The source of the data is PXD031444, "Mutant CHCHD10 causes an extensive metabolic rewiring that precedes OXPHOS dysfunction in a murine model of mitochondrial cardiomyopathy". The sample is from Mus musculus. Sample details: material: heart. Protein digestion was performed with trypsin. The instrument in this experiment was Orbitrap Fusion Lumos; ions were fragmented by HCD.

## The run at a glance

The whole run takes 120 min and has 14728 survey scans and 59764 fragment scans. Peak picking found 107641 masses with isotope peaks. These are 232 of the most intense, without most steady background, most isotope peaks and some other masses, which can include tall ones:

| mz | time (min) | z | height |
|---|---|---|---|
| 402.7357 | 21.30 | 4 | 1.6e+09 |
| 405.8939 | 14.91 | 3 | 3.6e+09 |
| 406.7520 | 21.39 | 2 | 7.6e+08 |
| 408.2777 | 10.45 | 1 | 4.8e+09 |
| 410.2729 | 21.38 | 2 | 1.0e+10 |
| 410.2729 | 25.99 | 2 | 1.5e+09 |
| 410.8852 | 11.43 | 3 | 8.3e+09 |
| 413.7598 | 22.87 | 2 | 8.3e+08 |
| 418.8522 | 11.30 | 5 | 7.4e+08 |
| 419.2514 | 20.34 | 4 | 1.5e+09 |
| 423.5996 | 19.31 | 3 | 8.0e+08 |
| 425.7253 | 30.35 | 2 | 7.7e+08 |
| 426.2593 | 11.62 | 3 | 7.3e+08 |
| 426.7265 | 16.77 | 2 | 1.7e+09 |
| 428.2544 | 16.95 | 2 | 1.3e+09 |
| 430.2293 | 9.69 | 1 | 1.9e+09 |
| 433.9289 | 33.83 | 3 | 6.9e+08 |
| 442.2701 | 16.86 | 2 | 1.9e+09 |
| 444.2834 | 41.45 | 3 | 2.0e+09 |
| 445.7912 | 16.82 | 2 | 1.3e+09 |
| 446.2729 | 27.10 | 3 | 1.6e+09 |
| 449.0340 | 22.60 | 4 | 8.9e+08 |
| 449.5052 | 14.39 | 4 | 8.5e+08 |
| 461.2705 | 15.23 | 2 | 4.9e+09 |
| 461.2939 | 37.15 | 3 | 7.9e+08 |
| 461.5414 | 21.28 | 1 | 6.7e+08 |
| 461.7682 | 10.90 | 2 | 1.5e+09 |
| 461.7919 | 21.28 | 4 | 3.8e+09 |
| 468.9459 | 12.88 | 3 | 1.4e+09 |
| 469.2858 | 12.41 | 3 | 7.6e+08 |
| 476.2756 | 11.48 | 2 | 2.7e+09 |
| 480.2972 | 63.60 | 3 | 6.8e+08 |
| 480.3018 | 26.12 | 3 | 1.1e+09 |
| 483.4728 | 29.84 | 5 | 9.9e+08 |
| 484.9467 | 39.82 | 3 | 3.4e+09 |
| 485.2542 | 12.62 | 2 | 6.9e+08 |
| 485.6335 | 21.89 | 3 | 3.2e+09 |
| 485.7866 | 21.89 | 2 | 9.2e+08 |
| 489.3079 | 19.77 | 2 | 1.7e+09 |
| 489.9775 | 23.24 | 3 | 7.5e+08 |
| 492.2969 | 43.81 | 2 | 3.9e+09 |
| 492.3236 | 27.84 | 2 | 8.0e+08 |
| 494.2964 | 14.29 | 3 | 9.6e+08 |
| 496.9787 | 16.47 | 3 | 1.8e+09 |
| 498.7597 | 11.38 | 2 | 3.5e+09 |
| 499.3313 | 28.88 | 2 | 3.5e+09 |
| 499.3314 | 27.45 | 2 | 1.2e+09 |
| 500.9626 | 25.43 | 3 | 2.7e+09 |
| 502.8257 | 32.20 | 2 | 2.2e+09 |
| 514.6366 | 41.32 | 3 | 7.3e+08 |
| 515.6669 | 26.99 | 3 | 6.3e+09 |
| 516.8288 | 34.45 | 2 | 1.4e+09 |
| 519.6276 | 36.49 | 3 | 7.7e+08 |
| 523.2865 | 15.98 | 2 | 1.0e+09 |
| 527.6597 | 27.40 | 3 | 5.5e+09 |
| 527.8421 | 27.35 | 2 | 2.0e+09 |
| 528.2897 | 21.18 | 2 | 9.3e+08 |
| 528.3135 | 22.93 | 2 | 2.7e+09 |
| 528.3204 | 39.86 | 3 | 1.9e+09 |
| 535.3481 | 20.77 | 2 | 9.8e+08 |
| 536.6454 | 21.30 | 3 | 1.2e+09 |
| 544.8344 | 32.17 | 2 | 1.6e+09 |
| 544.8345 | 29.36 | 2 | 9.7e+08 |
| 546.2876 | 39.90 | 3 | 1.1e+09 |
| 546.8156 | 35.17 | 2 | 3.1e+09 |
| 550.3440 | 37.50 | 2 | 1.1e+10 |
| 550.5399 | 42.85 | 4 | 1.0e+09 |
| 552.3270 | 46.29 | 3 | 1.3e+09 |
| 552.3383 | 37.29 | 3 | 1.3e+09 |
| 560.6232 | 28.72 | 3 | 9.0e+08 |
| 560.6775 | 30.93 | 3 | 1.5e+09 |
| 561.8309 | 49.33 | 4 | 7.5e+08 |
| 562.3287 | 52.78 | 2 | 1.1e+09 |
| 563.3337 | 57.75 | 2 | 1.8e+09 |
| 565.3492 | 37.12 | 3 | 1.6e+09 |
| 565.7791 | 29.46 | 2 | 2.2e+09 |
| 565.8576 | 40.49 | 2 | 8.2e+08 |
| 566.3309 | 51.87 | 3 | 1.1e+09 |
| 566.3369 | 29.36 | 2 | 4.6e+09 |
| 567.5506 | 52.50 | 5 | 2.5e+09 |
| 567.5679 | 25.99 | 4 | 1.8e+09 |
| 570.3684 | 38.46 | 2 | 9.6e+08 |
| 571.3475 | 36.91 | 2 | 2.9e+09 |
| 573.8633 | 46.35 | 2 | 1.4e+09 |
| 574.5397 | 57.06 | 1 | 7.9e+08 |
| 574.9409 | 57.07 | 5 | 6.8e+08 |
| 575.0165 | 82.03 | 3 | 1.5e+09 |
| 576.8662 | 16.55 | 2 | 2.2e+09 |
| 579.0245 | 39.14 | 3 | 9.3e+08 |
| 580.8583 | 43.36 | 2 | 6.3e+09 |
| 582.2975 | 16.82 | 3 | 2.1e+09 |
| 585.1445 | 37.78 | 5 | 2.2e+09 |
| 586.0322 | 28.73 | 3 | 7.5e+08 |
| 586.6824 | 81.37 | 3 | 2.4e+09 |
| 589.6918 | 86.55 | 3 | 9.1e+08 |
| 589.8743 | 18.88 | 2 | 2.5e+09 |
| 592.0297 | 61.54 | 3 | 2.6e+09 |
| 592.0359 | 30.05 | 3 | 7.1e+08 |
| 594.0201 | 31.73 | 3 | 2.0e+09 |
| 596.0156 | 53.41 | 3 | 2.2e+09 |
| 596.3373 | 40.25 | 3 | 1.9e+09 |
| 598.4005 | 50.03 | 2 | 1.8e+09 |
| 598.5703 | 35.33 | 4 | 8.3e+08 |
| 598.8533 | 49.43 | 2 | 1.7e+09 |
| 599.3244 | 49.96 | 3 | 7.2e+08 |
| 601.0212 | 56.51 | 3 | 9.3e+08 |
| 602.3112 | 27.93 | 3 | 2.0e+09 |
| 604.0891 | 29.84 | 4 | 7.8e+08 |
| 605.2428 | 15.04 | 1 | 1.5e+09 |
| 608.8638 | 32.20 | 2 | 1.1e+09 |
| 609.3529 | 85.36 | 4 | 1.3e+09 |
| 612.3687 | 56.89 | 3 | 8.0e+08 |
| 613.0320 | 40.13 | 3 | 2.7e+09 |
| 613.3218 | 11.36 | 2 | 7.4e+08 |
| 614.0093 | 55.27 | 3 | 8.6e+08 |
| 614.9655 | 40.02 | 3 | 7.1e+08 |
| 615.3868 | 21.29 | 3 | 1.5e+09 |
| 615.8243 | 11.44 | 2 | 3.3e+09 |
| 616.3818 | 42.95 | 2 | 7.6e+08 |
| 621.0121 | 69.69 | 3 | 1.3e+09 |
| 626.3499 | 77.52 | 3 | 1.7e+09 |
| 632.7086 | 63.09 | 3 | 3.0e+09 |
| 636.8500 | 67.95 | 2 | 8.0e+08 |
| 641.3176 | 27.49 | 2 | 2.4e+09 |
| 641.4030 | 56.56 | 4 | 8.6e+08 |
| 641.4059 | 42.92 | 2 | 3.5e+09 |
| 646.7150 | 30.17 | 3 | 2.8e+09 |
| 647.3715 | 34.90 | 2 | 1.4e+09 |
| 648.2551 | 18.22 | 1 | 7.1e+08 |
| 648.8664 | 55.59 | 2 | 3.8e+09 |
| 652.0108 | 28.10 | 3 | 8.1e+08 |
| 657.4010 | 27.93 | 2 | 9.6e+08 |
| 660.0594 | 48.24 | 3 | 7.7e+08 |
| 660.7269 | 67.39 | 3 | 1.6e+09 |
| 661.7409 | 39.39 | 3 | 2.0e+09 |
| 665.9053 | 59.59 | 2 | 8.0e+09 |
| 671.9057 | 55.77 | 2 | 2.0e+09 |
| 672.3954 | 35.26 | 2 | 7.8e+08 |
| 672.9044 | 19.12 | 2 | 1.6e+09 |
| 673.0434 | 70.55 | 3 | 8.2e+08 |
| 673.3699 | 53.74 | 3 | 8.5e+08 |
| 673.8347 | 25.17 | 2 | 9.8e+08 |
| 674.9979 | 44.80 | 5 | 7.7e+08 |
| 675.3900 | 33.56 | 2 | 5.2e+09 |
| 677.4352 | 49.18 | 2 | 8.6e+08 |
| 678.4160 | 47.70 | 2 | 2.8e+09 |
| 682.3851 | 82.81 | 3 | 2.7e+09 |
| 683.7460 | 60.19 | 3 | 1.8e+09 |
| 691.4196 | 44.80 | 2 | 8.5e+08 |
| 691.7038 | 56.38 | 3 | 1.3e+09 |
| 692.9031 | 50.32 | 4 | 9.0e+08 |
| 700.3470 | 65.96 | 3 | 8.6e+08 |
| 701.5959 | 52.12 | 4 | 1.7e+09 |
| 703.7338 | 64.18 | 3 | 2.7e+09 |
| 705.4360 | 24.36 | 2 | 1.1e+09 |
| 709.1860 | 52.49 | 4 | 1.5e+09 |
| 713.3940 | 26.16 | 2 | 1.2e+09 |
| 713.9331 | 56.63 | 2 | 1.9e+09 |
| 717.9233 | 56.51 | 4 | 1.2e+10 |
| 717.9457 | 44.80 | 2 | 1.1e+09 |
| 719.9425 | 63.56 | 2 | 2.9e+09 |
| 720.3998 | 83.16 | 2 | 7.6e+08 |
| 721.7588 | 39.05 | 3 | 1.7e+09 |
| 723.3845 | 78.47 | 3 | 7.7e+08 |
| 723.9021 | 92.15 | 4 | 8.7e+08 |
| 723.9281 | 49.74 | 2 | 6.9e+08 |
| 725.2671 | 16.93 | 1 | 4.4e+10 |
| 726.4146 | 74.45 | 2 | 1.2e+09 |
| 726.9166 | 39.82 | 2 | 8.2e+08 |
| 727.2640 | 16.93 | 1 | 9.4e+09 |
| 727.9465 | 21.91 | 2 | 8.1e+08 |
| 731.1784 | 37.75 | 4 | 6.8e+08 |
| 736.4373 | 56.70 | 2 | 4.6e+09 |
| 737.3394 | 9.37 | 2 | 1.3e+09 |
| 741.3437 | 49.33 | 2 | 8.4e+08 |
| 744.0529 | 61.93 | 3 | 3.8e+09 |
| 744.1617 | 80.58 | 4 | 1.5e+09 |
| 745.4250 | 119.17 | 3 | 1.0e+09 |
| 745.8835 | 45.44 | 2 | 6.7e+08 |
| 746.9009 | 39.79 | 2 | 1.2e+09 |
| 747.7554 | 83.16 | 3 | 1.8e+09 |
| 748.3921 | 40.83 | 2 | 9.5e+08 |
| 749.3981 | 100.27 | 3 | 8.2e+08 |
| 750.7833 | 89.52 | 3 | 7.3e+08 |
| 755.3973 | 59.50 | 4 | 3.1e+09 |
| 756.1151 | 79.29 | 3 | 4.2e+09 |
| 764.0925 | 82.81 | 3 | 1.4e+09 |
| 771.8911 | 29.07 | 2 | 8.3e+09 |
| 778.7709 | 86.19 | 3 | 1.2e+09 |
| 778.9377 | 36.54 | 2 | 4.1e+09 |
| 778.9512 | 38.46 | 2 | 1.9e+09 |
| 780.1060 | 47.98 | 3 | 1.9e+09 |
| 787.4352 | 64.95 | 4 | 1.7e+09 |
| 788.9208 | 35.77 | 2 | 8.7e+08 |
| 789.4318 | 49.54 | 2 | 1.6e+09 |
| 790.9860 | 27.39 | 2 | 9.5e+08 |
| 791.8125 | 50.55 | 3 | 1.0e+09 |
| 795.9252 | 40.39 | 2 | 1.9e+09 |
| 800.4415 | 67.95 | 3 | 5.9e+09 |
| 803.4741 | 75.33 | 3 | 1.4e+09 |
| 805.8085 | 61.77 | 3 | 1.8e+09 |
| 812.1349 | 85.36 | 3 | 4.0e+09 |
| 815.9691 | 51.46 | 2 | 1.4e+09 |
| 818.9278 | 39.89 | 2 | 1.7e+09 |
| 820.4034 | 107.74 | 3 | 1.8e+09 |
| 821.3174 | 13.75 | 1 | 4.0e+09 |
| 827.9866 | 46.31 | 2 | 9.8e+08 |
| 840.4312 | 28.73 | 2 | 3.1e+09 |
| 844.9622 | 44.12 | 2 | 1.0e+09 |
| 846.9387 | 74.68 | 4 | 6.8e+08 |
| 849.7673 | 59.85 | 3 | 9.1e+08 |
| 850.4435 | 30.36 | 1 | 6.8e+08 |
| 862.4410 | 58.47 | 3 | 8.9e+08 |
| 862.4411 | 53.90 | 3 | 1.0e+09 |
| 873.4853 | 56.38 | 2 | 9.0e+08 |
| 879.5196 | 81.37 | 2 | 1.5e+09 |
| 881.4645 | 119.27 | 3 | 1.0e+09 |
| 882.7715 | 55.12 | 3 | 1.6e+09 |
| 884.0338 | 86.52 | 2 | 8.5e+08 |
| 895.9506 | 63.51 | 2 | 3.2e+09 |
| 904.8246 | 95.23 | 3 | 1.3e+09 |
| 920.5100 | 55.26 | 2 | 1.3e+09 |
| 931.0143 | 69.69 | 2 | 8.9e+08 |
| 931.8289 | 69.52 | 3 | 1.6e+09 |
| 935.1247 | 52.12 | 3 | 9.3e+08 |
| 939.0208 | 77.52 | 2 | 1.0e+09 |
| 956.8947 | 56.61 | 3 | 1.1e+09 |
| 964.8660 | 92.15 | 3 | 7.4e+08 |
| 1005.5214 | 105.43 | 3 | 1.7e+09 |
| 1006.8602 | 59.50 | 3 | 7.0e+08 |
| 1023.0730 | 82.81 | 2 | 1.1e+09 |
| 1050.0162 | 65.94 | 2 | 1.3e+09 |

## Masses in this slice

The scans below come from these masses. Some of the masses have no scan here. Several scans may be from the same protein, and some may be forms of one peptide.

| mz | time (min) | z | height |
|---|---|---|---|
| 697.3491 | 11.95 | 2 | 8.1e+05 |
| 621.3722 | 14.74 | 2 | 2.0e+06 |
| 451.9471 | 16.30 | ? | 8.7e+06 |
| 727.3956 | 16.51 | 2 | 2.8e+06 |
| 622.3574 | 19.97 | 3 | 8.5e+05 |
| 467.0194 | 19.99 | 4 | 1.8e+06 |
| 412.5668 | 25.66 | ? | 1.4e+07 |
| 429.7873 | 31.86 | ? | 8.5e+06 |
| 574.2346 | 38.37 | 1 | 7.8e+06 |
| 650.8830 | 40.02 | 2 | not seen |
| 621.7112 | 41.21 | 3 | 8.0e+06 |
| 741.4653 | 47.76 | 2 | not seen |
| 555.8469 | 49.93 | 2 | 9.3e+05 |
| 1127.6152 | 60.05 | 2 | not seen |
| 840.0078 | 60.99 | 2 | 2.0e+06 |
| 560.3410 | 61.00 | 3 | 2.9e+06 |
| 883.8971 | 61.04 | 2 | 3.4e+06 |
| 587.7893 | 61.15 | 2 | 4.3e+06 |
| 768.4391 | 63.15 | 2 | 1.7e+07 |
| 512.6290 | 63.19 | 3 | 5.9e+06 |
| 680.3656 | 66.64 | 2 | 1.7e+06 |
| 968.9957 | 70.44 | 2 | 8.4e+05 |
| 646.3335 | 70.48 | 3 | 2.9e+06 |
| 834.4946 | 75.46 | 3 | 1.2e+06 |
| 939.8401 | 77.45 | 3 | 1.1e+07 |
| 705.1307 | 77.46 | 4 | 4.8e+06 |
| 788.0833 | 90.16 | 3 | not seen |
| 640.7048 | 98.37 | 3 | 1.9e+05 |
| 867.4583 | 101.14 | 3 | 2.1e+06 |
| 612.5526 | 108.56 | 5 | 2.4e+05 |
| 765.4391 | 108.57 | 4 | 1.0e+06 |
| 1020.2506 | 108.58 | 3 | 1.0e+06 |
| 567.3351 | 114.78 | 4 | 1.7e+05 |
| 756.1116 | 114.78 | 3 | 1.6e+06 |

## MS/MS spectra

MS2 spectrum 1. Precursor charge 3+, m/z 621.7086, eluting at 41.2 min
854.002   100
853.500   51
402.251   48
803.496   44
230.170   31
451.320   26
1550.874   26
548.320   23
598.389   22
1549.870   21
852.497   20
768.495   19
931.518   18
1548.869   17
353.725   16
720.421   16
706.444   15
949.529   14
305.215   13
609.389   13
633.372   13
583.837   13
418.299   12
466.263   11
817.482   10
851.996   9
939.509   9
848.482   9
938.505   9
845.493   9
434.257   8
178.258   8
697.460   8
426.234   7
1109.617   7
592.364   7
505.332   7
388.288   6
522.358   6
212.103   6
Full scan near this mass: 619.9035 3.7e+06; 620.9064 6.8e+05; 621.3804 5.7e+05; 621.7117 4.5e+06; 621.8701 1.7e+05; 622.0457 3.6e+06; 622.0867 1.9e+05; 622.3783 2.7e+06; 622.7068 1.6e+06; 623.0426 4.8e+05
Marked peaks: 451.320: y1 +K[+304.2071], 598.389: y2 +F, 697.460: y3 +V, 768.495: y4 +A, 434.257: b1 +[+304.2071]-E, 548.320: b4++ +NK[+304.2071]D, 583.837: b5++ +A, 633.372: b6++ +V, 305.215: whole tag
Proposed peptide: [+304.2071]-ENK[+304.2071]DAVFK[+304.2071] (very strong, 99%)
Protein: Aminopeptidase N (Anpep, P97449)

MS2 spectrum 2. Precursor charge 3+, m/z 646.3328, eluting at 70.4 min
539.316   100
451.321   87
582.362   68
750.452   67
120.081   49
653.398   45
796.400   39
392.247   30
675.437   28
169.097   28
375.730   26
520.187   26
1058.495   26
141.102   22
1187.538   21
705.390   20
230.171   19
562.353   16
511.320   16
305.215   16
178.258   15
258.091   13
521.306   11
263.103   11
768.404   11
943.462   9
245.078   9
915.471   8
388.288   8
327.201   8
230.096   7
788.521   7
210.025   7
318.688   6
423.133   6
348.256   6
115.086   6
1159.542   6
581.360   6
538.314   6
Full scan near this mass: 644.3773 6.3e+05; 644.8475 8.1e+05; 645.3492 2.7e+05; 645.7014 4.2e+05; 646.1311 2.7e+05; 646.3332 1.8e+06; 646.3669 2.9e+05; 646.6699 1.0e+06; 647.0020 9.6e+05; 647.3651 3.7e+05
Marked peaks: 451.321: y1 +K[+304.2071], 582.362: y2 +M, 653.398: y3 +A, 327.201: y3++, 750.452: y4 +P, 375.730: y4++, 392.247: b1 +[+304.2071]-S, 539.316: b2 +F, 796.400: b4 +PC[+57.0215], 943.462: b5 +F, 1058.495: b6 +D, 1187.538: b7 +E, 318.688: y3-NH3++, 521.306: b2-H2O, 511.320: a2, 768.404: a4, 915.471: a5, 1159.542: a7, 141.102: PA-CO internal, 169.097: PA internal, 230.096: PC[+57.0215]-CO internal, 245.078: DE internal, 258.091: PC[+57.0215] internal, 263.103: FD internal, 423.133: C[+57.0215]FD internal, 520.187: PC[+57.0215]FD internal, 120.081: imm(F), 305.215: whole tag
Proposed peptide: [+304.2071]-SFPC[+57.0215]FDEPAMK[+304.2071] (very strong, 99%)
Protein: Aminopeptidase N (Anpep, P97449)

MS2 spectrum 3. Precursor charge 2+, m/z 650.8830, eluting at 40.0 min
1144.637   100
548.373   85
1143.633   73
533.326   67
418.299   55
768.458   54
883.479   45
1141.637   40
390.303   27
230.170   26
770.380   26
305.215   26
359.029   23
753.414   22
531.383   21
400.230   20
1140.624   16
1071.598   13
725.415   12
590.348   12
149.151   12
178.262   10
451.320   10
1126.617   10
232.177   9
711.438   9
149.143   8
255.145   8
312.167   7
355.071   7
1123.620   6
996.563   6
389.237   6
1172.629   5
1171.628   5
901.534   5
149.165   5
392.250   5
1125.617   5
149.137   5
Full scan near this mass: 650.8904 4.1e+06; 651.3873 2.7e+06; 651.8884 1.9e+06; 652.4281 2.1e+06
Marked peaks: 400.230: y4, 770.380: y8, 418.299: b1 +[+304.2071]-I, 531.383: b2 +L, 901.534: b6, 255.145: y2-NH3, 312.167: y3-NH3, 390.303: a1, 305.215: whole tag
Proposed peptide: [+304.2071]-ILPGSEAGPR (strong, 90%)
Protein: Endoglin (Eng, Q63961)

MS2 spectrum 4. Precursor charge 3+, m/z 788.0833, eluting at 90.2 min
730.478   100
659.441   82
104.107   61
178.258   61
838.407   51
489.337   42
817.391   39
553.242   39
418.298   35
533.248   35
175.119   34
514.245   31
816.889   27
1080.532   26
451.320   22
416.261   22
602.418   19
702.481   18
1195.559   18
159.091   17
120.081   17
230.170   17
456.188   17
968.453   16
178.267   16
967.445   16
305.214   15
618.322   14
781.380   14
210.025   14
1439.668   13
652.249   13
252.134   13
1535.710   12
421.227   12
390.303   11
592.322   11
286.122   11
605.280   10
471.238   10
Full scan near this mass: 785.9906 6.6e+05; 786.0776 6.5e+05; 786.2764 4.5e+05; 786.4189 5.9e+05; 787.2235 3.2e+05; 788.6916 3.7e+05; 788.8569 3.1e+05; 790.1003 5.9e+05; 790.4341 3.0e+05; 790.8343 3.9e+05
Marked peaks: 175.119: y1 +R, 416.261: y3 +IQ, 618.322: y5 +SD, 781.380: y6 +Y, 838.407: y7 +G, 967.445: y8 +E, 1080.532: y9 +L, 1195.559: y10 +D, 1535.710: y13 +PGW, 816.889: y14++ +P, 418.298: b1 +[+304.2071]-L, 489.337: b2 +A, 602.418: b3 +I, 659.441: b4 +G, 730.478: b5 +A, 390.303: a1, 702.481: a5, 252.134: PPG internal, 456.188: PGWD internal, 553.242: PPGWD internal, 159.091: imm(W), 305.214: whole tag, 817.391: y14++ 13C, 968.453: y8 13C
Proposed peptide: [+304.2071]-LAIGAPPGWDLEGYSDIQR (very strong, 99%)
Protein: Envelope protein (F630007L15Rik, Q3U4K5)

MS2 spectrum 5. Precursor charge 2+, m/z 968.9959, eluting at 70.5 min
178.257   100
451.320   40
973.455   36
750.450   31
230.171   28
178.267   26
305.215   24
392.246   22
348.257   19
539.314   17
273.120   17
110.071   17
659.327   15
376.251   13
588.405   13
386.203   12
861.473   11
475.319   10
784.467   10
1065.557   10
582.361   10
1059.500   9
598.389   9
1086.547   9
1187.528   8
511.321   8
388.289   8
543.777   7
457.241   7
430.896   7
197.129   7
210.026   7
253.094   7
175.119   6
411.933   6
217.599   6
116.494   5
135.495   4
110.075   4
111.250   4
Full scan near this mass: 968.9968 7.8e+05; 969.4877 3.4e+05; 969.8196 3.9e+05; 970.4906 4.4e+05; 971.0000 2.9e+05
The same neutral mass as scan 2, in a different charge state and at about the same time. Shared peaks include scan 2's b1, b2, b7, y1, y2 and y4.
Marked peaks: 451.320: y1 +K[+304.2071], 582.361: y2 +M, 750.450: y4 +PA, 392.246: b1 +[+304.2071]-S, 539.314: b2 +F, 1187.528: b7, 511.321: a2, 305.215: whole tag
Proposed peptide: [+304.2071]-SFPC[+57.0215]FDEPAMK[+304.2071] (very strong, 99%)
Protein: Aminopeptidase N (Anpep, P97449)

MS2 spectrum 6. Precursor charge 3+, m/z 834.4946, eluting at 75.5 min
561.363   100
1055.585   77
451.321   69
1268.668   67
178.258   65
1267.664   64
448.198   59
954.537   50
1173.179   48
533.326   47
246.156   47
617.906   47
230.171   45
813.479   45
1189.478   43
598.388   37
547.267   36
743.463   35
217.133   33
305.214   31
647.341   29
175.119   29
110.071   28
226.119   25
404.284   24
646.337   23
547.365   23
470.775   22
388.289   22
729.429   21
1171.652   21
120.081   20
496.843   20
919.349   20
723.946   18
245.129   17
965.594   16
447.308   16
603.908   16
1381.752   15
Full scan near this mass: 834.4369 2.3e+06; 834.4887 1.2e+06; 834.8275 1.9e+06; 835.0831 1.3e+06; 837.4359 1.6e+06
Marked peaks: 175.119: y1 +R, 246.156: y2 +A, 729.429: y7, 954.537: y9 +PQ, 1055.585: y10 +T, 1267.664: y12 +PD, 404.284: b1 +[+304.2071]-V, 447.308: b3++ +K[+304.2071]G, 496.843: b4++ +V, 561.363: b5++ +E, 617.906: b6++ +L, 723.946: b8++ +PD, 305.214: whole tag, 1268.668: y12 13C
Proposed peptide: [+304.2071]-VK[+304.2071]GVELPDTPQGLIAEAR (very strong, 99%)
Protein: Endoglin (Eng, Q63961)

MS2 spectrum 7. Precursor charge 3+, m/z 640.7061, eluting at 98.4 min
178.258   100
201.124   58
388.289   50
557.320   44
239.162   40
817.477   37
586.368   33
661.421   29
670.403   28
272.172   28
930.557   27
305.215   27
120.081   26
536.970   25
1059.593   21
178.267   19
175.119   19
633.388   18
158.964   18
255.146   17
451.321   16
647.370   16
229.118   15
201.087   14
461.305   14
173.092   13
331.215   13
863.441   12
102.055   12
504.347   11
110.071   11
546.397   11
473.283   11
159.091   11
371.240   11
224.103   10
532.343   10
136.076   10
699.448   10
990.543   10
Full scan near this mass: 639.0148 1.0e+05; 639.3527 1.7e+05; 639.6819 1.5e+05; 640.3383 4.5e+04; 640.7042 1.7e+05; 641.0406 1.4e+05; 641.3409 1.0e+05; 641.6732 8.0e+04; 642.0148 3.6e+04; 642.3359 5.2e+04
Marked peaks: 175.119: y1 +R, 272.172: y2 +P, 371.240: y3 +V, 557.320: y4 +W, 670.403: y5 +L, 817.477: y6 +F, 930.557: y7 +L, 1059.593: y8 +E, 229.118: b2 +DI, 661.421: b3 +K[+304.2071], 331.215: b3++, 990.543: b6 +AEE, 255.146: y2-NH3, 201.124: a2, 173.092: AE-CO internal, 201.087: AE internal, 504.347: K[+304.2071]A internal, 546.397: IK[+304.2071] internal, 633.388: K[+304.2071]AE internal, 102.055: imm(E), 120.081: imm(F), 159.091: imm(W), 305.215: whole tag
Proposed peptide: DIK[+304.2071]AEELFLWVPR (very strong, 99%)
Protein: Actin-histidine N-methyltransferase (Setd3, Q91WC0)

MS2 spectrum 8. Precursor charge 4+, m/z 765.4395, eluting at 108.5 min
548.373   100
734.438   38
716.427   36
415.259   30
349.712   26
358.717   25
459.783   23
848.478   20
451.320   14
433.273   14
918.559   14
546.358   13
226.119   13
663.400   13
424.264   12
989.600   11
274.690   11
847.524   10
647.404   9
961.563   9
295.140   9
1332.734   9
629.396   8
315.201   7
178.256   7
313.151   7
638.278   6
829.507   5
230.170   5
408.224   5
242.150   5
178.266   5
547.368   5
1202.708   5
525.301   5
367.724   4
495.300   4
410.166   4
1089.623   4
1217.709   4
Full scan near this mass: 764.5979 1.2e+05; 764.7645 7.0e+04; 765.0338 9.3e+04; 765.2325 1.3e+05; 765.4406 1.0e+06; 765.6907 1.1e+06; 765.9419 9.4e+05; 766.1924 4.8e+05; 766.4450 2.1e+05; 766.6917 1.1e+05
Marked peaks: 451.320: y1 +K[+304.2071], 548.373: y2 +P, 274.690: y2++, 663.400: y3 +D, 848.478: y5 +GQ, 961.563: y6 +L, 1089.623: y7 +Q, 1202.708: y8 +L, 433.273: b2 +[+304.2071]-GA, 546.358: b3 +I, 647.404: b4 +T, 734.438: b5 +S, 847.524: b6 +I, 918.559: b7 +A, 989.600: b8 +A, 1217.709: b10 +LD, 1332.734: b11 +D, 415.259: b2-H2O, 629.396: b4-H2O, 716.427: b5-H2O, 829.507: b6-H2O, 226.119: PQ internal, 242.150: LQ internal, 295.140: PQS-H2O internal, 313.151: PQS internal, 525.301: PQSIV internal
Proposed peptide: [+304.2071]-GAITSIAALDDPQSIVLQLGQDPK[+304.2071] (very strong, 99%)
Protein: Endoglin (Eng, Q63961)

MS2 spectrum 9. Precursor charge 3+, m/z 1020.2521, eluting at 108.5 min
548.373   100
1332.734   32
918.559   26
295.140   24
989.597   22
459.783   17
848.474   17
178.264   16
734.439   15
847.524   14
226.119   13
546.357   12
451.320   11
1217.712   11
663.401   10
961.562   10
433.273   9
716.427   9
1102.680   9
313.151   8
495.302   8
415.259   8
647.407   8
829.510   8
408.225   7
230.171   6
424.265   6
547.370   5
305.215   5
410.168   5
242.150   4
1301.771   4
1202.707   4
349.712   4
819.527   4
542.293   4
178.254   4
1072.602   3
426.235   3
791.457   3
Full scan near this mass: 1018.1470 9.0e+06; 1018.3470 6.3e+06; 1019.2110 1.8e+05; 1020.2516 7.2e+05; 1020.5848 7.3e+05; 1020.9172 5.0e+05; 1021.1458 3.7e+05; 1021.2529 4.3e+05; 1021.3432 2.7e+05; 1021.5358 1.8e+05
The same neutral mass as scan 8, in a different charge state and at about the same time. Recurring here: scan 8's b10, b11, y1, y2, y3, y5, y6 and y8.
Marked peaks: 451.320: y1 +K[+304.2071], 548.373: y2 +P, 663.401: y3 +D, 791.457: y4 +Q, 848.474: y5 +G, 961.562: y6 +L, 1202.707: y8 +LQ, 1301.771: y9 +V, 433.273: b2 +[+304.2071]-GA, 546.357: b3 +I, 647.407: b4 +T, 734.439: b5 +S, 847.524: b6 +I, 918.559: b7 +A, 989.597: b8 +A, 1102.680: b9 +L, 1217.712: b10 +D, 1332.734: b11 +D, 1072.602: y7-NH3, 415.259: b2-H2O, 716.427: b5-H2O, 829.510: b6-H2O, 819.527: a6, 226.119: PQ internal, 242.150: LQ internal, 295.140: PQS-H2O internal, 313.151: PQS internal, 426.235: PQSI internal, 305.215: whole tag
Proposed peptide: [+304.2071]-GAITSIAALDDPQSIVLQLGQDPK[+304.2071] (very strong, 99%)
Protein: Endoglin (Eng, Q63961)

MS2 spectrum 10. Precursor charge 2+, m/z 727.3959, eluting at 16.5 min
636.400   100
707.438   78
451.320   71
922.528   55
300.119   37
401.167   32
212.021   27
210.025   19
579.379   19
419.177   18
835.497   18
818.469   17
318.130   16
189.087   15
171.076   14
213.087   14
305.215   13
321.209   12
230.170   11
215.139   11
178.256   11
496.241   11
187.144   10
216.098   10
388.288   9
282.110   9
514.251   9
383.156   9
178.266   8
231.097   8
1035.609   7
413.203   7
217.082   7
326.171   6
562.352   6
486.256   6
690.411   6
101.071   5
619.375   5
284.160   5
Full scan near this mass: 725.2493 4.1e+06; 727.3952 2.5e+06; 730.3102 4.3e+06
Marked peaks: 451.320: y1 +K[+304.2071], 579.379: y2 +Q, 636.400: y3 +G, 707.438: y4 +A, 835.497: y5 +Q, 922.528: y6 +S, 1035.609: y7 +L, 189.087: b2 +TS, 318.130: b3 +E, 419.177: b4 +T, 562.352: y2-NH3, 619.375: y3-NH3, 690.411: y4-NH3, 818.469: y5-NH3, 171.076: b2-H2O, 300.119: b3-H2O, 401.167: b4-H2O, 514.251: b5-H2O, 187.144: TL-CO internal, 213.087: ET-H2O internal, 215.139: TL internal, 216.098: SQ internal, 217.082: SE internal, 231.097: ET internal, 101.071: imm(Q), 305.215: whole tag
Proposed peptide: TSETLSQAGQK[+304.2071] (very strong, 99%)
Protein: Tumor protein D52 (Tpd52, Q62393)

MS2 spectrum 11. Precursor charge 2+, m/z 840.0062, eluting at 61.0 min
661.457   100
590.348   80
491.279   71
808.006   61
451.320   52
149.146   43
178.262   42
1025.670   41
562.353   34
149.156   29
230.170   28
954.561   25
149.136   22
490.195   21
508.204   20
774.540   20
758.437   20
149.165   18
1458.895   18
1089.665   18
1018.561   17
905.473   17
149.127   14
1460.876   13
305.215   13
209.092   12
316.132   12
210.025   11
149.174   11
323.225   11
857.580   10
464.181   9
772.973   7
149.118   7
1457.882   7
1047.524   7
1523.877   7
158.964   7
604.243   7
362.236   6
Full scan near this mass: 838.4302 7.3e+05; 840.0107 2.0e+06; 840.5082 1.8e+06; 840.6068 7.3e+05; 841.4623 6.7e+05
Marked peaks: 451.320: y1 +K[+304.2071], 661.457: y3 +PL, 774.540: y4 +L, 1089.665: y7 +PAM[+15.9949], 362.236: b1 +[+304.2071]-G, 491.279: b2 +E, 590.348: b3 +V, 758.437: b5 +PA, 905.473: b6 +M[+15.9949], 1018.561: b7 +L, 857.580: y5-CH4SO, 1025.670: y7-CH4SO, 954.561: b7-CH4SO, 562.353: a3, 808.006: parent-CH4SO++, 316.132: PAM[+15.9949] internal, 305.215: whole tag
Proposed peptide: [+304.2071]-GEVPAM[+15.9949]LPLK[+304.2071] (very strong, 99%)
Protein: Transmembrane protein 223 (Tmem223, Q9CQE2)

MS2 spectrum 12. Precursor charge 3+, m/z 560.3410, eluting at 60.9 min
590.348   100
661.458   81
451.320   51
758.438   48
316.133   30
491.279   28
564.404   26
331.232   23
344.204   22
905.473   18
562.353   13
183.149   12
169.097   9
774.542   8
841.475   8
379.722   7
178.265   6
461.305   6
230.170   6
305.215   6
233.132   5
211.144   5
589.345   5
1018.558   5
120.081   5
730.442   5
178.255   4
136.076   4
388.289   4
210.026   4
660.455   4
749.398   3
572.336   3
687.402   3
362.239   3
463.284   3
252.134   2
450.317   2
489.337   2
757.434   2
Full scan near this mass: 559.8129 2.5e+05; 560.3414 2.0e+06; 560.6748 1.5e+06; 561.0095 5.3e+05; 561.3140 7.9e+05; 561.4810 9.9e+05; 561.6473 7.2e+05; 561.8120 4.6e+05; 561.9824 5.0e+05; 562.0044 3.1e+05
The same neutral mass as scan 11, at another charge and at about the same time. Shared peaks include scan 11's b2, b3, b5, b6, b7, y1, y3 and y4.
Marked peaks: 451.320: y1 +K[+304.2071], 564.404: y2 +L, 661.458: y3 +P, 331.232: y3++, 774.542: y4 +L, 362.239: b1 +[+304.2071]-G, 491.279: b2 +E, 590.348: b3 +V, 687.402: b4 +P, 758.438: b5 +A, 905.473: b6 +M[+15.9949], 1018.558: b7 +L, 572.336: b3-H2O, 841.475: b6-CH4SO, 463.284: a2, 562.353: a3, 730.442: a5, 169.097: PA internal, 183.149: LP-CO internal, 211.144: LP internal, 316.133: PAM[+15.9949] internal, 305.215: whole tag
Proposed peptide: [+304.2071]-GEVPAM[+15.9949]LPLK[+304.2071] (very strong, 99%)
Protein: Transmembrane protein 223 (Tmem223, Q9CQE2)

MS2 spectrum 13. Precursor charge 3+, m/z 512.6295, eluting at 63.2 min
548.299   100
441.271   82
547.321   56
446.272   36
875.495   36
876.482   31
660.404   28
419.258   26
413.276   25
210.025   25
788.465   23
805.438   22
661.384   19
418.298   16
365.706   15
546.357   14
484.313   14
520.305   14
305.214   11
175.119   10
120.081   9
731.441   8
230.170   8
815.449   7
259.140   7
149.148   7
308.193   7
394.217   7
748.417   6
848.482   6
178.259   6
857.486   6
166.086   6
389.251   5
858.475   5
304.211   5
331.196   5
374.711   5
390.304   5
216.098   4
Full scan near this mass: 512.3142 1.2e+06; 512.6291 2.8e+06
Marked peaks: 175.119: y1 +R, 389.251: y3 +LT, 446.272: y4 +G, 547.321: y5 +T, 660.404: y6 +L, 731.441: y7 +A, 788.465: y8 +G, 875.495: y9 +S, 419.258: b1 +[+304.2071]-N, 548.299: b2 +E, 661.384: b3 +L, 748.417: b4 +S, 805.438: b5 +G, 876.482: b6 +A, 259.140: y2-NH3, 857.486: y9-H2O, 520.305: a2, 848.482: a6, 216.098: SGA internal, 305.214: whole tag
Proposed peptide: [+304.2071]-NELSGALTGLTR (very strong, 99%)
Protein: Threonine--tRNA ligase 1, cytoplasmic (Tars1, Q9D0R2)

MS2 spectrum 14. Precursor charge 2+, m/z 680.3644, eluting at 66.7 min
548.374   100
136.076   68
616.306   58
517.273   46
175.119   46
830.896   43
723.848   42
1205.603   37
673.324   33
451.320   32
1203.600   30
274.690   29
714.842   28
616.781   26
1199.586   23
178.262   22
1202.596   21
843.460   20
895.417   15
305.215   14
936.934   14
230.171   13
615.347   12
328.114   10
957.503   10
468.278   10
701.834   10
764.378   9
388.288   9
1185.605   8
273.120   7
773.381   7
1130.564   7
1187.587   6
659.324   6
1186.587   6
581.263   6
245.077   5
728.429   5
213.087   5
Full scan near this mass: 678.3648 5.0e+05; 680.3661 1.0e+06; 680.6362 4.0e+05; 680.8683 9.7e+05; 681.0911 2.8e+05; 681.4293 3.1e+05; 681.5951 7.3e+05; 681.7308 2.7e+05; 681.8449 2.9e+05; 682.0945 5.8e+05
Marked peaks: 175.119: y1 +R, 517.273: y4 +NLD, 468.278: b1 +[+304.2071]-Y, 615.347: b2 +F, 728.429: b3 +L, 843.460: b4 +D, 957.503: b5 +N, 1185.605: b7 +LD, 273.120: y2-NH3, 136.076: imm(Y), 305.215: whole tag
Proposed peptide: [+304.2071]-YFLDNLDR (very strong, 99%)
Protein: Guanine nucleotide-binding protein subunit alpha-12 (Gna12, P27600)

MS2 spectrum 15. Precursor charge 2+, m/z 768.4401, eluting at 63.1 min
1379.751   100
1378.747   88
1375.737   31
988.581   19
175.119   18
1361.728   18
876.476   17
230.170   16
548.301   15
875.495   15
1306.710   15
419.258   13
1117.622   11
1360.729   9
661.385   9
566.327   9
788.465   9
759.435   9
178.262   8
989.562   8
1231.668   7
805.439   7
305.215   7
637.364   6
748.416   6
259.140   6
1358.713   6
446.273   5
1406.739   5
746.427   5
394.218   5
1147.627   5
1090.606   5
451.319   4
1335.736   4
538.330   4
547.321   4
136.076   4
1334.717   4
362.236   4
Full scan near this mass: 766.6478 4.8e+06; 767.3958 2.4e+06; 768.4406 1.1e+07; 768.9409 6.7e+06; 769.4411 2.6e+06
Same neutral mass as scan 13, in a different charge state and at about the same time. Recurring here: that scan's b4, b5, b6, y1, y4, y5, y8 and y9.
Marked peaks: 175.119: y1 +R, 446.273: y4 +GLT, 547.321: y5 +T, 788.465: y8 +GAL, 875.495: y9 +S, 988.581: y10 +L, 1117.622: y11 +E, 419.258: b1 +[+304.2071]-N, 548.301: b2 +E, 661.385: b3 +L, 748.416: b4 +S, 805.439: b5 +G, 876.476: b6 +A, 989.562: b7 +L, 1090.606: b8 +T, 1147.627: b9 +G, 259.140: y2-NH3, 759.435: parent-H2O++, 305.215: whole tag
Proposed peptide: [+304.2071]-NELSGALTGLTR (very strong, 99%)
Protein: Threonine--tRNA ligase 1, cytoplasmic (Tars1, Q9D0R2)

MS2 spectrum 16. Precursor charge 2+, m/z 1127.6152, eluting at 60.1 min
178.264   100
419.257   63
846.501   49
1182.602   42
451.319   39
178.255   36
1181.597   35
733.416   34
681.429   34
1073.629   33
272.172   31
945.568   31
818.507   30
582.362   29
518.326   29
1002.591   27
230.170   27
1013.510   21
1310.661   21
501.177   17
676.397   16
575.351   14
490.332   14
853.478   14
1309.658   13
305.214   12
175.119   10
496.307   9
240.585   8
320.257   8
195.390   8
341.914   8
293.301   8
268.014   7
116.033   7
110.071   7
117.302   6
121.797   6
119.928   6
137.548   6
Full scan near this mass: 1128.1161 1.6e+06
Marked peaks: 451.319: y1 +K[+304.2071], 582.362: y2 +M, 681.429: y3 +V, 853.478: y5 +GD, 1013.510: y6 +C[+57.0215], 1181.597: y8 +PA, 1309.658: y10 +GA, 419.257: b1 +[+304.2071]-N, 518.326: b2 +V, 575.351: b3 +G, 676.397: b4 +T, 733.416: b5 +G, 846.501: b6 +L, 945.568: b7 +V, 1002.591: b8 +G, 1073.629: b9 +A, 490.332: a2, 818.507: a6, 501.177: PAC[+57.0215]GD internal, 305.214: whole tag, 1182.602: y8 13C
Proposed peptide: [+304.2071]-NVGTGLVGAPAC[+57.0215]GDVMK[+304.2071] (very strong, 99%)
Protein: Iron-sulfur cluster assembly enzyme ISCU (Iscu, Q9D7P6)

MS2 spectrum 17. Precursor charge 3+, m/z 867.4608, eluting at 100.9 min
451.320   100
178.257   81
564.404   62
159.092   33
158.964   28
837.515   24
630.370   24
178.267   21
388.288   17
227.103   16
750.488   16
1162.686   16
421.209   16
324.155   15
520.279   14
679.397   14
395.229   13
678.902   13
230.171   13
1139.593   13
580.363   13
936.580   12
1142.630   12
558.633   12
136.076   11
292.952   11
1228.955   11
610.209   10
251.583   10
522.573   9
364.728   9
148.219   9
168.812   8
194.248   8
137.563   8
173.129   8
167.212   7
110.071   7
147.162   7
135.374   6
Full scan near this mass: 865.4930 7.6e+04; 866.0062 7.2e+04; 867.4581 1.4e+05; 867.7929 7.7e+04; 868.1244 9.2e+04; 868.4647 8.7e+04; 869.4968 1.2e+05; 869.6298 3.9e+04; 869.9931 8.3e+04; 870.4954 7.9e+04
Marked peaks: none made
Proposed peptide: unassigned

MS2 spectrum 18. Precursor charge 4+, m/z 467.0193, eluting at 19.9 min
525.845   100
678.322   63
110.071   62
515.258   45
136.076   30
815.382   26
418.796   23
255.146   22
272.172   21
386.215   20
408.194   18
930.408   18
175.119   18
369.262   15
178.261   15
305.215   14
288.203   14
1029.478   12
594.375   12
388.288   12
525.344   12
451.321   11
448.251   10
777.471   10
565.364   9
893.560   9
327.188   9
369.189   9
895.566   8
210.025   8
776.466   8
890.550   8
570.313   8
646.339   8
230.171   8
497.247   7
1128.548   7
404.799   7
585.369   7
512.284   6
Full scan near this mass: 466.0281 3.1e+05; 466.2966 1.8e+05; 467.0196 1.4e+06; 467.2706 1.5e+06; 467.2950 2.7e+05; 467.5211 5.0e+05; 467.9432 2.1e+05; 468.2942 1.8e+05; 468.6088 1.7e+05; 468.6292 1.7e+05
Marked peaks: 175.119: y1 +R, 272.172: y2 +P, 386.215: y3 +N, 515.258: y4 +E, 678.322: y5 +Y, 815.382: y6 +H, 408.194: y6++, 930.408: y7 +D, 1029.478: y8 +V, 1128.548: y9 +V, 369.262: b1++ +[+304.2071]-K[+304.2071], 418.796: b2++ +V, 525.845: b4++ +VD, 594.375: b5++ +H, 255.146: y2-NH3, 369.189: y3-NH3, 497.247: y4-H2O, 585.369: b5-H2O++, 110.071: imm(H), 136.076: imm(Y), 305.215: whole tag
Proposed peptide: [+304.2071]-K[+304.2071]VVDHYENPR (very strong, 99%)
Protein: Iron-sulfur cluster assembly enzyme ISCU (Iscu, Q9D7P6)

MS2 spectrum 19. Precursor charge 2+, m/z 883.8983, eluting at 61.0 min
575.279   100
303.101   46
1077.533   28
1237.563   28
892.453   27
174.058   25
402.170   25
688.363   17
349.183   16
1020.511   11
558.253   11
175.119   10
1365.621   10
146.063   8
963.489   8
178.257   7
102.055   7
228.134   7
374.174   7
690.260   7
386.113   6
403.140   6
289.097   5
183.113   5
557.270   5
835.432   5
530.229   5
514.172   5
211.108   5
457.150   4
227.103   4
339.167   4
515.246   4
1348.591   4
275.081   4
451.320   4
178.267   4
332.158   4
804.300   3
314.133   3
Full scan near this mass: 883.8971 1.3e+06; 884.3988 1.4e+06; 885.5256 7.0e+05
Marked peaks: 175.119: y1 +R, 349.183: y3 +SS, 575.279: y5 +PE, 688.363: y6 +I, 835.432: y7 +F, 892.453: y8 +G, 963.489: y9 +A, 1020.511: y10 +G, 1077.533: y11 +G, 1237.563: y12 +C[+57.0215], 1365.621: y13 +Q, 174.058: b1 +[+42.0106]-M, 303.101: b2 +E, 402.170: b3 +V, 530.229: b4 +Q, 690.260: b5 +C[+57.0215], 804.300: b7 +GG, 332.158: y3-NH3, 557.270: y5-H2O, 558.253: y5-NH3, 1348.591: y13-NH3, 146.063: a1, 374.174: a3, 227.103: PE internal, 228.134: VQ internal, 275.081: C[+57.0215]GG internal, 289.097: QC[+57.0215] internal, 314.133: PES internal, 403.140: QC[+57.0215]GG internal, 102.055: imm(E)
Proposed peptide: [+42.0106]-MEVQC[+57.0215]GGAGFIPESSR (very strong, 99%)
Protein: GTPase IMAP family member 4 (Gimap4, Q99JY3)

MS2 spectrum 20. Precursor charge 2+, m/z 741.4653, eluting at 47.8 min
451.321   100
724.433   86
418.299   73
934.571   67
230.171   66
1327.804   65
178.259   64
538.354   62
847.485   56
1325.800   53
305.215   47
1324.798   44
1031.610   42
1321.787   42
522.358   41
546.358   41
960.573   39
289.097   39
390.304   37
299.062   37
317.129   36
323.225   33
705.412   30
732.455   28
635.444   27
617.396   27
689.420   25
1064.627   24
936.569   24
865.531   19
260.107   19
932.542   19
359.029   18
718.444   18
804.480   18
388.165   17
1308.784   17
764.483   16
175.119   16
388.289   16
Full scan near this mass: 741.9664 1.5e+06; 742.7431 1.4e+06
Marked peaks: 451.321: y1 +K[+304.2071], 522.358: y2 +A, 635.444: y3 +I, 764.483: y4 +E, 865.531: y5 +T, 936.569: y6 +A, 1064.627: y7 +Q, 418.299: b1 +[+304.2071]-I, 546.358: b2 +Q, 617.396: b3 +A, 718.444: b4 +T, 847.485: b5 +E, 960.573: b6 +I, 1031.610: b7 +A, 390.304: a1, 732.455: parent-H2O++, 305.215: whole tag
Proposed peptide: [+304.2071]-IQATEIAK[+304.2071] (very strong, 99%)
Protein: DnaJ homolog subfamily C member 25 (Dnajc25, A2ALW5)

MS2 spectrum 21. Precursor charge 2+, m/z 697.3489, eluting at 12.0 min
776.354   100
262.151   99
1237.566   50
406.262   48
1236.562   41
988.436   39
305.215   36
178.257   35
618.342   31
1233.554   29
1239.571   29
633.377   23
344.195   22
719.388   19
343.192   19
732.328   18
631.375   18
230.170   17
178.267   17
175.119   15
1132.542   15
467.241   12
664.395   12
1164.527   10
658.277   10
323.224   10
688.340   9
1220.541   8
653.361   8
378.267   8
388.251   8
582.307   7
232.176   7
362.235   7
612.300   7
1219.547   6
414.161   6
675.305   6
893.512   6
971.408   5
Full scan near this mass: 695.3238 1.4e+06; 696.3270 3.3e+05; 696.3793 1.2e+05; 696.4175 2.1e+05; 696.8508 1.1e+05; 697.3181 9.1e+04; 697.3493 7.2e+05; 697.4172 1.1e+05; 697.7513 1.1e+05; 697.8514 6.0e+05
Marked peaks: 175.119: y1 +R, 262.151: y2 +S, 675.305: y6, 776.354: y7 +T, 988.436: y9 +PD, 406.262: b1 +[+304.2071]-T, 618.342: b3 +PD, 719.388: b4 +T, 1132.542: b8, 658.277: y6-NH3, 971.408: y9-NH3, 378.267: a1, 688.340: parent-H2O++, 414.161: PNSD internal, 305.215: whole tag
Proposed peptide: [+304.2071]-TPDTPNSDSR (very strong, 99%)
Protein: Serine/threonine-protein kinase N2 (Pkn2, Q8BWW9)

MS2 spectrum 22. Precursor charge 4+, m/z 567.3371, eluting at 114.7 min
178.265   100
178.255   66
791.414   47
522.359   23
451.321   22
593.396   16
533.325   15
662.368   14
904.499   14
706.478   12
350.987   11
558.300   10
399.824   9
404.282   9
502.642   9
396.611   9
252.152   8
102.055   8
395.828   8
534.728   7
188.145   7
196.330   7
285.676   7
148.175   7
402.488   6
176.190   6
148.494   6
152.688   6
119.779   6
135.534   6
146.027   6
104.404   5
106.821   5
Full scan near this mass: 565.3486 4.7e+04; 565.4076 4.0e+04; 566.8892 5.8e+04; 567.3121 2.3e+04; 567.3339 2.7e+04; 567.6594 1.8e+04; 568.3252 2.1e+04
Marked peaks: 451.321: y1 +K[+304.2071], 522.359: y2 +A, 593.396: y3 +A, 706.478: y4 +L, 404.282: b1 +[+304.2071]-V, 533.325: b2 +E, 662.368: b3 +E, 791.414: b4 +E, 904.499: b5 +I, 102.055: imm(E)
Proposed peptide: [+304.2071]-VEEEIQTLSQVLAAK[+304.2071] (very strong, 99%)
Protein: Tumor protein D52 (Tpd52, Q62393)

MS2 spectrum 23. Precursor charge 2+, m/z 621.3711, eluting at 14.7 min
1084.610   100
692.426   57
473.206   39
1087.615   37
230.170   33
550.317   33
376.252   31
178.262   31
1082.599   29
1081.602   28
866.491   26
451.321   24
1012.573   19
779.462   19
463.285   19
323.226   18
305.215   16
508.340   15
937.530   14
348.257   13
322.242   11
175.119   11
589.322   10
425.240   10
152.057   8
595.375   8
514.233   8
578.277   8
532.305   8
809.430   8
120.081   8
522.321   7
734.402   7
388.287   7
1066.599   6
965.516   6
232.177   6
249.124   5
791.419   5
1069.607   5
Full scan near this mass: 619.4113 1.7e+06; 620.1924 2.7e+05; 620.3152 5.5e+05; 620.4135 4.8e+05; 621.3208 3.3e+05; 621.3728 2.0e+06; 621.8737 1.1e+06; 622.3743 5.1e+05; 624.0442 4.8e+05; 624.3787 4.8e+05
Marked peaks: 451.321: y1 +K[+304.2071], 508.340: y2 +G, 595.375: y3 +S, 692.426: y4 +P, 779.462: y5 +S, 866.491: y6 +S, 376.252: b1 +[+304.2071]-A, 463.285: b2 +S, 550.317: b3 +S, 734.402: b5 +PS, 791.419: b6 +G, 425.240: y6-NH3++, 532.305: b3-H2O, 348.257: a1, 522.321: a3, 305.215: whole tag
Proposed peptide: [+304.2071]-ASSPSGK[+304.2071] (very strong, 99%)
Protein: Threonine--tRNA ligase 1, cytoplasmic (Tars1, Q9D0R2)

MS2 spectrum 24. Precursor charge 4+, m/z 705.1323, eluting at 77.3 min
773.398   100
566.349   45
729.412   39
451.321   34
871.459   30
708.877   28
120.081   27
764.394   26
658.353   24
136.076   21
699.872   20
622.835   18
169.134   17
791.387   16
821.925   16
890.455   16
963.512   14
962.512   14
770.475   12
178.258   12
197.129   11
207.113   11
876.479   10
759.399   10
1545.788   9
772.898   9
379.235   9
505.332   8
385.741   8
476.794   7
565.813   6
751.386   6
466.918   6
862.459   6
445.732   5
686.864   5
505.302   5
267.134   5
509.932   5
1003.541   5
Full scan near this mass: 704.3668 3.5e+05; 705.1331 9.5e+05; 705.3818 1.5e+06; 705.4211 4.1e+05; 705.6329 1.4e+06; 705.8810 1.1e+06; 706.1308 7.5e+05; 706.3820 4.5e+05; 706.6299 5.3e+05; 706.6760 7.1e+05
Marked peaks: 451.321: y1 +K[+304.2071], 566.349: y2 +D, 729.412: y3 +Y, 876.479: y4 +F, 963.512: y5 +S, 565.813: b6++, 622.835: b7++ +N, 658.353: b8++ +A, 708.877: b9++ +T, 1545.788: b10 +E, 773.398: b10++, 821.925: b11++ +P, 871.459: b12++ +V, 699.872: b9-H2O++, 764.394: b10-H2O++, 862.459: b12-H2O++, 962.512: b14-H2O++, 169.134: PV-CO internal, 197.129: PV internal, 120.081: imm(F), 136.076: imm(Y)
Proposed peptide: [+304.2071]-RLETYYNATEPVISFYDK[+304.2071] (very strong, 99%)
Protein: Adenylate kinase isoenzyme 1 (Ak1, Q9R0Y5)

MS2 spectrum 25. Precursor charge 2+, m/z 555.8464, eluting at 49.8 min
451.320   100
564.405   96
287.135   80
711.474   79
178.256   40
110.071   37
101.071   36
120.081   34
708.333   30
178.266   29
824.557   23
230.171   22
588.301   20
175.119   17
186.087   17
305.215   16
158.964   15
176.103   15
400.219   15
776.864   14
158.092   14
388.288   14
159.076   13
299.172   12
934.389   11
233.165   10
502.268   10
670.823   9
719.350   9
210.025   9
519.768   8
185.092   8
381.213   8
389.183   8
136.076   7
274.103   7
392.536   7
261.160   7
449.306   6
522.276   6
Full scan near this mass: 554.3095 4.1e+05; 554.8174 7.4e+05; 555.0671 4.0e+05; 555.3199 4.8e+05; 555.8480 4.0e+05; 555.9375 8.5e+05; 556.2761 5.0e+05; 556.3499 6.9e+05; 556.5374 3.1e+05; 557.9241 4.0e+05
Marked peaks: 451.320: y1 +K[+304.2071], 564.405: y2 +L, 711.474: y3 +F, 824.557: y4 +L, 159.076: b2 +TG, 287.135: b3 +Q, 400.219: b4 +L, 158.092: GQ-CO internal, 186.087: GQ internal, 233.165: LF-CO internal, 261.160: LF internal, 299.172: GQL internal, 101.071: imm(Q), 120.081: imm(F), 305.215: whole tag
Proposed peptide: TGQLFLK[+304.2071] (very strong, 98%)
Protein: Pre-mRNA-processing-splicing factor 8 (Prpf8, Q99PV0)

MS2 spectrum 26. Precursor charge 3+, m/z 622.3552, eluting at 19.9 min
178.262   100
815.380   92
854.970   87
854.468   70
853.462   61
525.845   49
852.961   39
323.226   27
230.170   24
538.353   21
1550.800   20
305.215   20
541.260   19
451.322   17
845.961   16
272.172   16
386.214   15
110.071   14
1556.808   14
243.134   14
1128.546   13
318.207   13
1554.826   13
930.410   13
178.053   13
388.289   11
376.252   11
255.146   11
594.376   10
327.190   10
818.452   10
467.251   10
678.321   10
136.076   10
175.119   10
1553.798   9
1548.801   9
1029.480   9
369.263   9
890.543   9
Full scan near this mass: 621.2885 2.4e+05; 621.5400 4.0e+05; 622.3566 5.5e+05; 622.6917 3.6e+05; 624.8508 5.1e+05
The same neutral mass as scan 18, at another charge and at about the same time. Shared peaks include that scan's y1, y2, y3, y5, y6, y7, y8 and y9.
Marked peaks: 175.119: y1 +R, 272.172: y2 +P, 386.214: y3 +N, 678.321: y5 +YE, 815.380: y6 +H, 930.410: y7 +D, 1029.480: y8 +V, 1128.546: y9 +V, 369.263: b1++ +[+304.2071]-K[+304.2071], 525.845: b4++ +VVD, 594.376: b5++ +H, 255.146: y2-NH3, 110.071: imm(H), 136.076: imm(Y), 305.215: whole tag
Proposed peptide: [+304.2071]-K[+304.2071]VVDHYENPR (very strong, 99%)
Protein: Iron-sulfur cluster assembly enzyme ISCU (Iscu, Q9D7P6)

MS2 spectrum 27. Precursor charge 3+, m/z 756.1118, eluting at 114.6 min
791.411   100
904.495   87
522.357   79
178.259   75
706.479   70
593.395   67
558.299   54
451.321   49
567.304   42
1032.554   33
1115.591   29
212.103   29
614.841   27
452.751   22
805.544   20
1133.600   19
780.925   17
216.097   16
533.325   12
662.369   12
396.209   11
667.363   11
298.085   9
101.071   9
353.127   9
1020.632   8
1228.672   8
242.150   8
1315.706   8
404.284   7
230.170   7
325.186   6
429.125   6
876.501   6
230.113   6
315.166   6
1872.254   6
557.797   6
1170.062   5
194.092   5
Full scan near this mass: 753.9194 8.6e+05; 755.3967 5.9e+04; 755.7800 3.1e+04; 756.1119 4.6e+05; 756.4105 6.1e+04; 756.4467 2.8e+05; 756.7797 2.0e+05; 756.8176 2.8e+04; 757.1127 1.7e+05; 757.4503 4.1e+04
Same neutral mass as scan 22, at another charge and at about the same time. Recurring here: scan 22's b2, b3, b4, b5, y1, y2, y3 and y4.
Marked peaks: 451.321: y1 +K[+304.2071], 522.357: y2 +A, 593.395: y3 +A, 706.479: y4 +L, 805.544: y5 +V, 1020.632: y7 +SQ, 404.284: b1 +[+304.2071]-V, 533.325: b2 +E, 662.369: b3 +E, 791.411: b4 +E, 904.495: b5 +I, 1032.554: b6 +Q, 1133.600: b7 +T, 1115.591: b7-H2O, 1228.672: b8-H2O, 1315.706: b9-H2O, 876.501: a5, 212.103: QT-H2O internal, 216.097: SQ internal, 230.113: QT internal, 242.150: IQ internal, 315.166: SQV internal, 101.071: imm(Q)
Proposed peptide: [+304.2071]-VEEEIQTLSQVLAAK[+304.2071] (very strong, 99%)
Protein: Tumor protein D52 (Tpd52, Q62393)

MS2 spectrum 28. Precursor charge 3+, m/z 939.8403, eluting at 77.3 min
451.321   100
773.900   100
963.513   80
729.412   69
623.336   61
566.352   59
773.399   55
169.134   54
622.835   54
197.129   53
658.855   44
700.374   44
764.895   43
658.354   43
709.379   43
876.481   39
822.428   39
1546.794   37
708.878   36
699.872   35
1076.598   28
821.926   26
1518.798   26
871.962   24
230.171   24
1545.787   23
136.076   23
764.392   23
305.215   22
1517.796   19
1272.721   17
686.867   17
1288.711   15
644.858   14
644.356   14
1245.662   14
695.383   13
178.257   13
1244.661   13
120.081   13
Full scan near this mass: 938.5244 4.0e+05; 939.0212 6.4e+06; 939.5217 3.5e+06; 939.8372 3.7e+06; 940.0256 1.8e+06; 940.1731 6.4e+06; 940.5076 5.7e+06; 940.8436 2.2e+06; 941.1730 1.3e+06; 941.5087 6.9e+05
The same neutral mass as scan 24, in a different charge state and at about the same time. Recurring here: that scan's b10, b10++, b11++, y1, y2, y3, y4 and y5.
Marked peaks: 451.321: y1 +K[+304.2071], 566.352: y2 +D, 729.412: y3 +Y, 876.481: y4 +F, 963.513: y5 +S, 1076.598: y6 +I, 1272.721: y8 +PV, 1244.661: b7, 622.835: b7++, 658.354: b8++ +A, 708.878: b9++ +T, 1545.787: b10 +E, 773.399: b10++, 821.926: b11++ +P, 699.872: b9-H2O++, 764.392: b10-H2O++, 1517.796: a10, 169.134: PV-CO internal, 197.129: PV internal, 120.081: imm(F), 136.076: imm(Y), 305.215: whole tag, 623.336: b7++ 13C, 658.855: b8++ 13C, 700.374: b9-H2O++ 13C, 709.379: b9++ 13C, 773.900: b10++ 13C, 822.428: b11++ 13C, 1245.662: b7 13C, 1518.798: a10 13C, 1546.794: b10 13C
Proposed peptide: [+304.2071]-RLETYYNATEPVISFYDK[+304.2071] (very strong, 99%)
Protein: Adenylate kinase isoenzyme 1 (Ak1, Q9R0Y5)

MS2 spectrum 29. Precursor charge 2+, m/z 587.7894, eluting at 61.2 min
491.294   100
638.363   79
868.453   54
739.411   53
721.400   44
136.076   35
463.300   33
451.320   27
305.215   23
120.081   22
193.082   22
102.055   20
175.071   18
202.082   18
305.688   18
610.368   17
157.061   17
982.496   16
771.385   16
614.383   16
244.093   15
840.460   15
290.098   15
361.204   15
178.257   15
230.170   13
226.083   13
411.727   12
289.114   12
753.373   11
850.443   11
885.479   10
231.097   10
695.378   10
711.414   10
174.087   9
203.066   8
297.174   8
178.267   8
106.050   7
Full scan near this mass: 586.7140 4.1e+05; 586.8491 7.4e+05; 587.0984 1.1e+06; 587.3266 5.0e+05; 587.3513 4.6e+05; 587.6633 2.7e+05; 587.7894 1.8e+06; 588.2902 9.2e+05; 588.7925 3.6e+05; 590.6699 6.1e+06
Marked peaks: 106.050: y1 +S, 193.082: y2 +S, 491.294: b1 +[+304.2071]-W, 638.363: b2 +F, 739.411: b3 +T, 868.453: b4 +E, 982.496: b5 +N, 175.071: y2-H2O, 289.114: y3-H2O, 290.098: y3-NH3, 721.400: b3-H2O, 850.443: b4-H2O, 463.300: a1, 610.368: a2, 711.414: a3, 840.460: a4, 174.087: NS-CO internal, 202.082: NS internal, 226.083: EN-H2O internal, 231.097: TE internal, 244.093: EN internal, 102.055: imm(E), 120.081: imm(F), 305.215: whole tag
Proposed peptide: [+304.2071]-WFTENSS (very strong, 99%)
Protein: Aminopeptidase N (Anpep, P97449)

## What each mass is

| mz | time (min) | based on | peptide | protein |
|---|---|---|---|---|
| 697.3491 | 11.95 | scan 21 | [+304.2071]-TPDTPNSDSR | Pkn2 |
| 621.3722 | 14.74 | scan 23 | [+304.2071]-ASSPSGK[+304.2071] | Tars1 |
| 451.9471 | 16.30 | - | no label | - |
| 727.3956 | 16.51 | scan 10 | TSETLSQAGQK[+304.2071] | Tpd52 |
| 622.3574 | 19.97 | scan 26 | [+304.2071]-K[+304.2071]VVDHYENPR | Iscu |
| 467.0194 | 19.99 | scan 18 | [+304.2071]-K[+304.2071]VVDHYENPR | Iscu |
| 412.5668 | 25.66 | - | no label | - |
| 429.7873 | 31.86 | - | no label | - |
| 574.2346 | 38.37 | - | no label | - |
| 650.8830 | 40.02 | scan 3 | [+304.2071]-ILPGSEAGPR | Eng |
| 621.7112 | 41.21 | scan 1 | [+304.2071]-ENK[+304.2071]DAVFK[+304.2071] | Anpep |
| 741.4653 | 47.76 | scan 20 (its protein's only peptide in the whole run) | [+304.2071]-IQATEIAK[+304.2071] | Dnajc25 (rests on one peptide) |
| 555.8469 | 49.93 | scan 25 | TGQLFLK[+304.2071] | Prpf8 |
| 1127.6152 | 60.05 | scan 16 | [+304.2071]-NVGTGLVGAPAC[+57.0215]GDVMK[+304.2071] | Iscu |
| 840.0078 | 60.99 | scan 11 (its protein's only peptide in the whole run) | [+304.2071]-GEVPAM[+15.9949]LPLK[+304.2071] | Tmem223 (rests on one peptide) |
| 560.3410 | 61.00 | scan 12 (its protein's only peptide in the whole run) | [+304.2071]-GEVPAM[+15.9949]LPLK[+304.2071] | Tmem223 (rests on one peptide) |
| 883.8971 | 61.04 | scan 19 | [+42.0106]-MEVQC[+57.0215]GGAGFIPESSR | Gimap4 |
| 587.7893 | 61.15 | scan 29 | [+304.2071]-WFTENSS | Anpep |
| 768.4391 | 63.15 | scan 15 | [+304.2071]-NELSGALTGLTR | Tars1 |
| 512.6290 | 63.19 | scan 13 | [+304.2071]-NELSGALTGLTR | Tars1 |
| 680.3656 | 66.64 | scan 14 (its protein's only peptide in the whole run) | [+304.2071]-YFLDNLDR | Gna12 (rests on one peptide) |
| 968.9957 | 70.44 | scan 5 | [+304.2071]-SFPC[+57.0215]FDEPAMK[+304.2071] | Anpep |
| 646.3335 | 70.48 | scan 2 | [+304.2071]-SFPC[+57.0215]FDEPAMK[+304.2071] | Anpep |
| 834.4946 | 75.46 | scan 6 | [+304.2071]-VK[+304.2071]GVELPDTPQGLIAEAR | Eng |
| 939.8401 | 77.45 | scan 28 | [+304.2071]-RLETYYNATEPVISFYDK[+304.2071] | Ak1 |
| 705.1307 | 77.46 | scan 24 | [+304.2071]-RLETYYNATEPVISFYDK[+304.2071] | Ak1 |
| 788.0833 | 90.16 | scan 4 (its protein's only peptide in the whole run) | [+304.2071]-LAIGAPPGWDLEGYSDIQR | Envelope protein (Q3U4K5) (rests on one peptide) |
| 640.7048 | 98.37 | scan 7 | DIK[+304.2071]AEELFLWVPR | Setd3 |
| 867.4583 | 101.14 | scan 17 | no label | - |
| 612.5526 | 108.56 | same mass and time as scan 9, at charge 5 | [+304.2071]-GAITSIAALDDPQSIVLQLGQDPK[+304.2071] | Eng |
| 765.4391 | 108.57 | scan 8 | [+304.2071]-GAITSIAALDDPQSIVLQLGQDPK[+304.2071] | Eng |
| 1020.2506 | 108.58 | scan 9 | [+304.2071]-GAITSIAALDDPQSIVLQLGQDPK[+304.2071] | Eng |
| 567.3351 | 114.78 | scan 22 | [+304.2071]-VEEEIQTLSQVLAAK[+304.2071] | Tpd52 |
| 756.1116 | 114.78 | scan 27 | [+304.2071]-VEEEIQTLSQVLAAK[+304.2071] | Tpd52 |

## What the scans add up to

- Scans 1, 2, 5 and 29: 3 peptides of Aminopeptidase N (Anpep, P97449). These scans cover residues 220-230 and 952-966 of its 966 residues.
- Scans 3, 6, 8 and 9: 3 peptides of Endoglin (Eng, Q63961). These scans cover residues 156-179, 225-234 and 287-304 of its 653 residues.
- Scans 10, 22 and 27: 2 peptides of Tumor protein D52 (Tpd52, Q62393). These scans cover residues 85-99 and 138-148 of its 224 residues.
- Scans 13, 15 and 23: 2 peptides of Threonine--tRNA ligase 1, cytoplasmic (Tars1, Q9D0R2). These scans cover residues 6-12 and 442-453 of its 722 residues.
- Scans 16, 18 and 26: 2 peptides of Iron-sulfur cluster assembly enzyme ISCU (Iscu, Q9D7P6). These scans cover residues 39-48 and 59-75 of its 168 residues.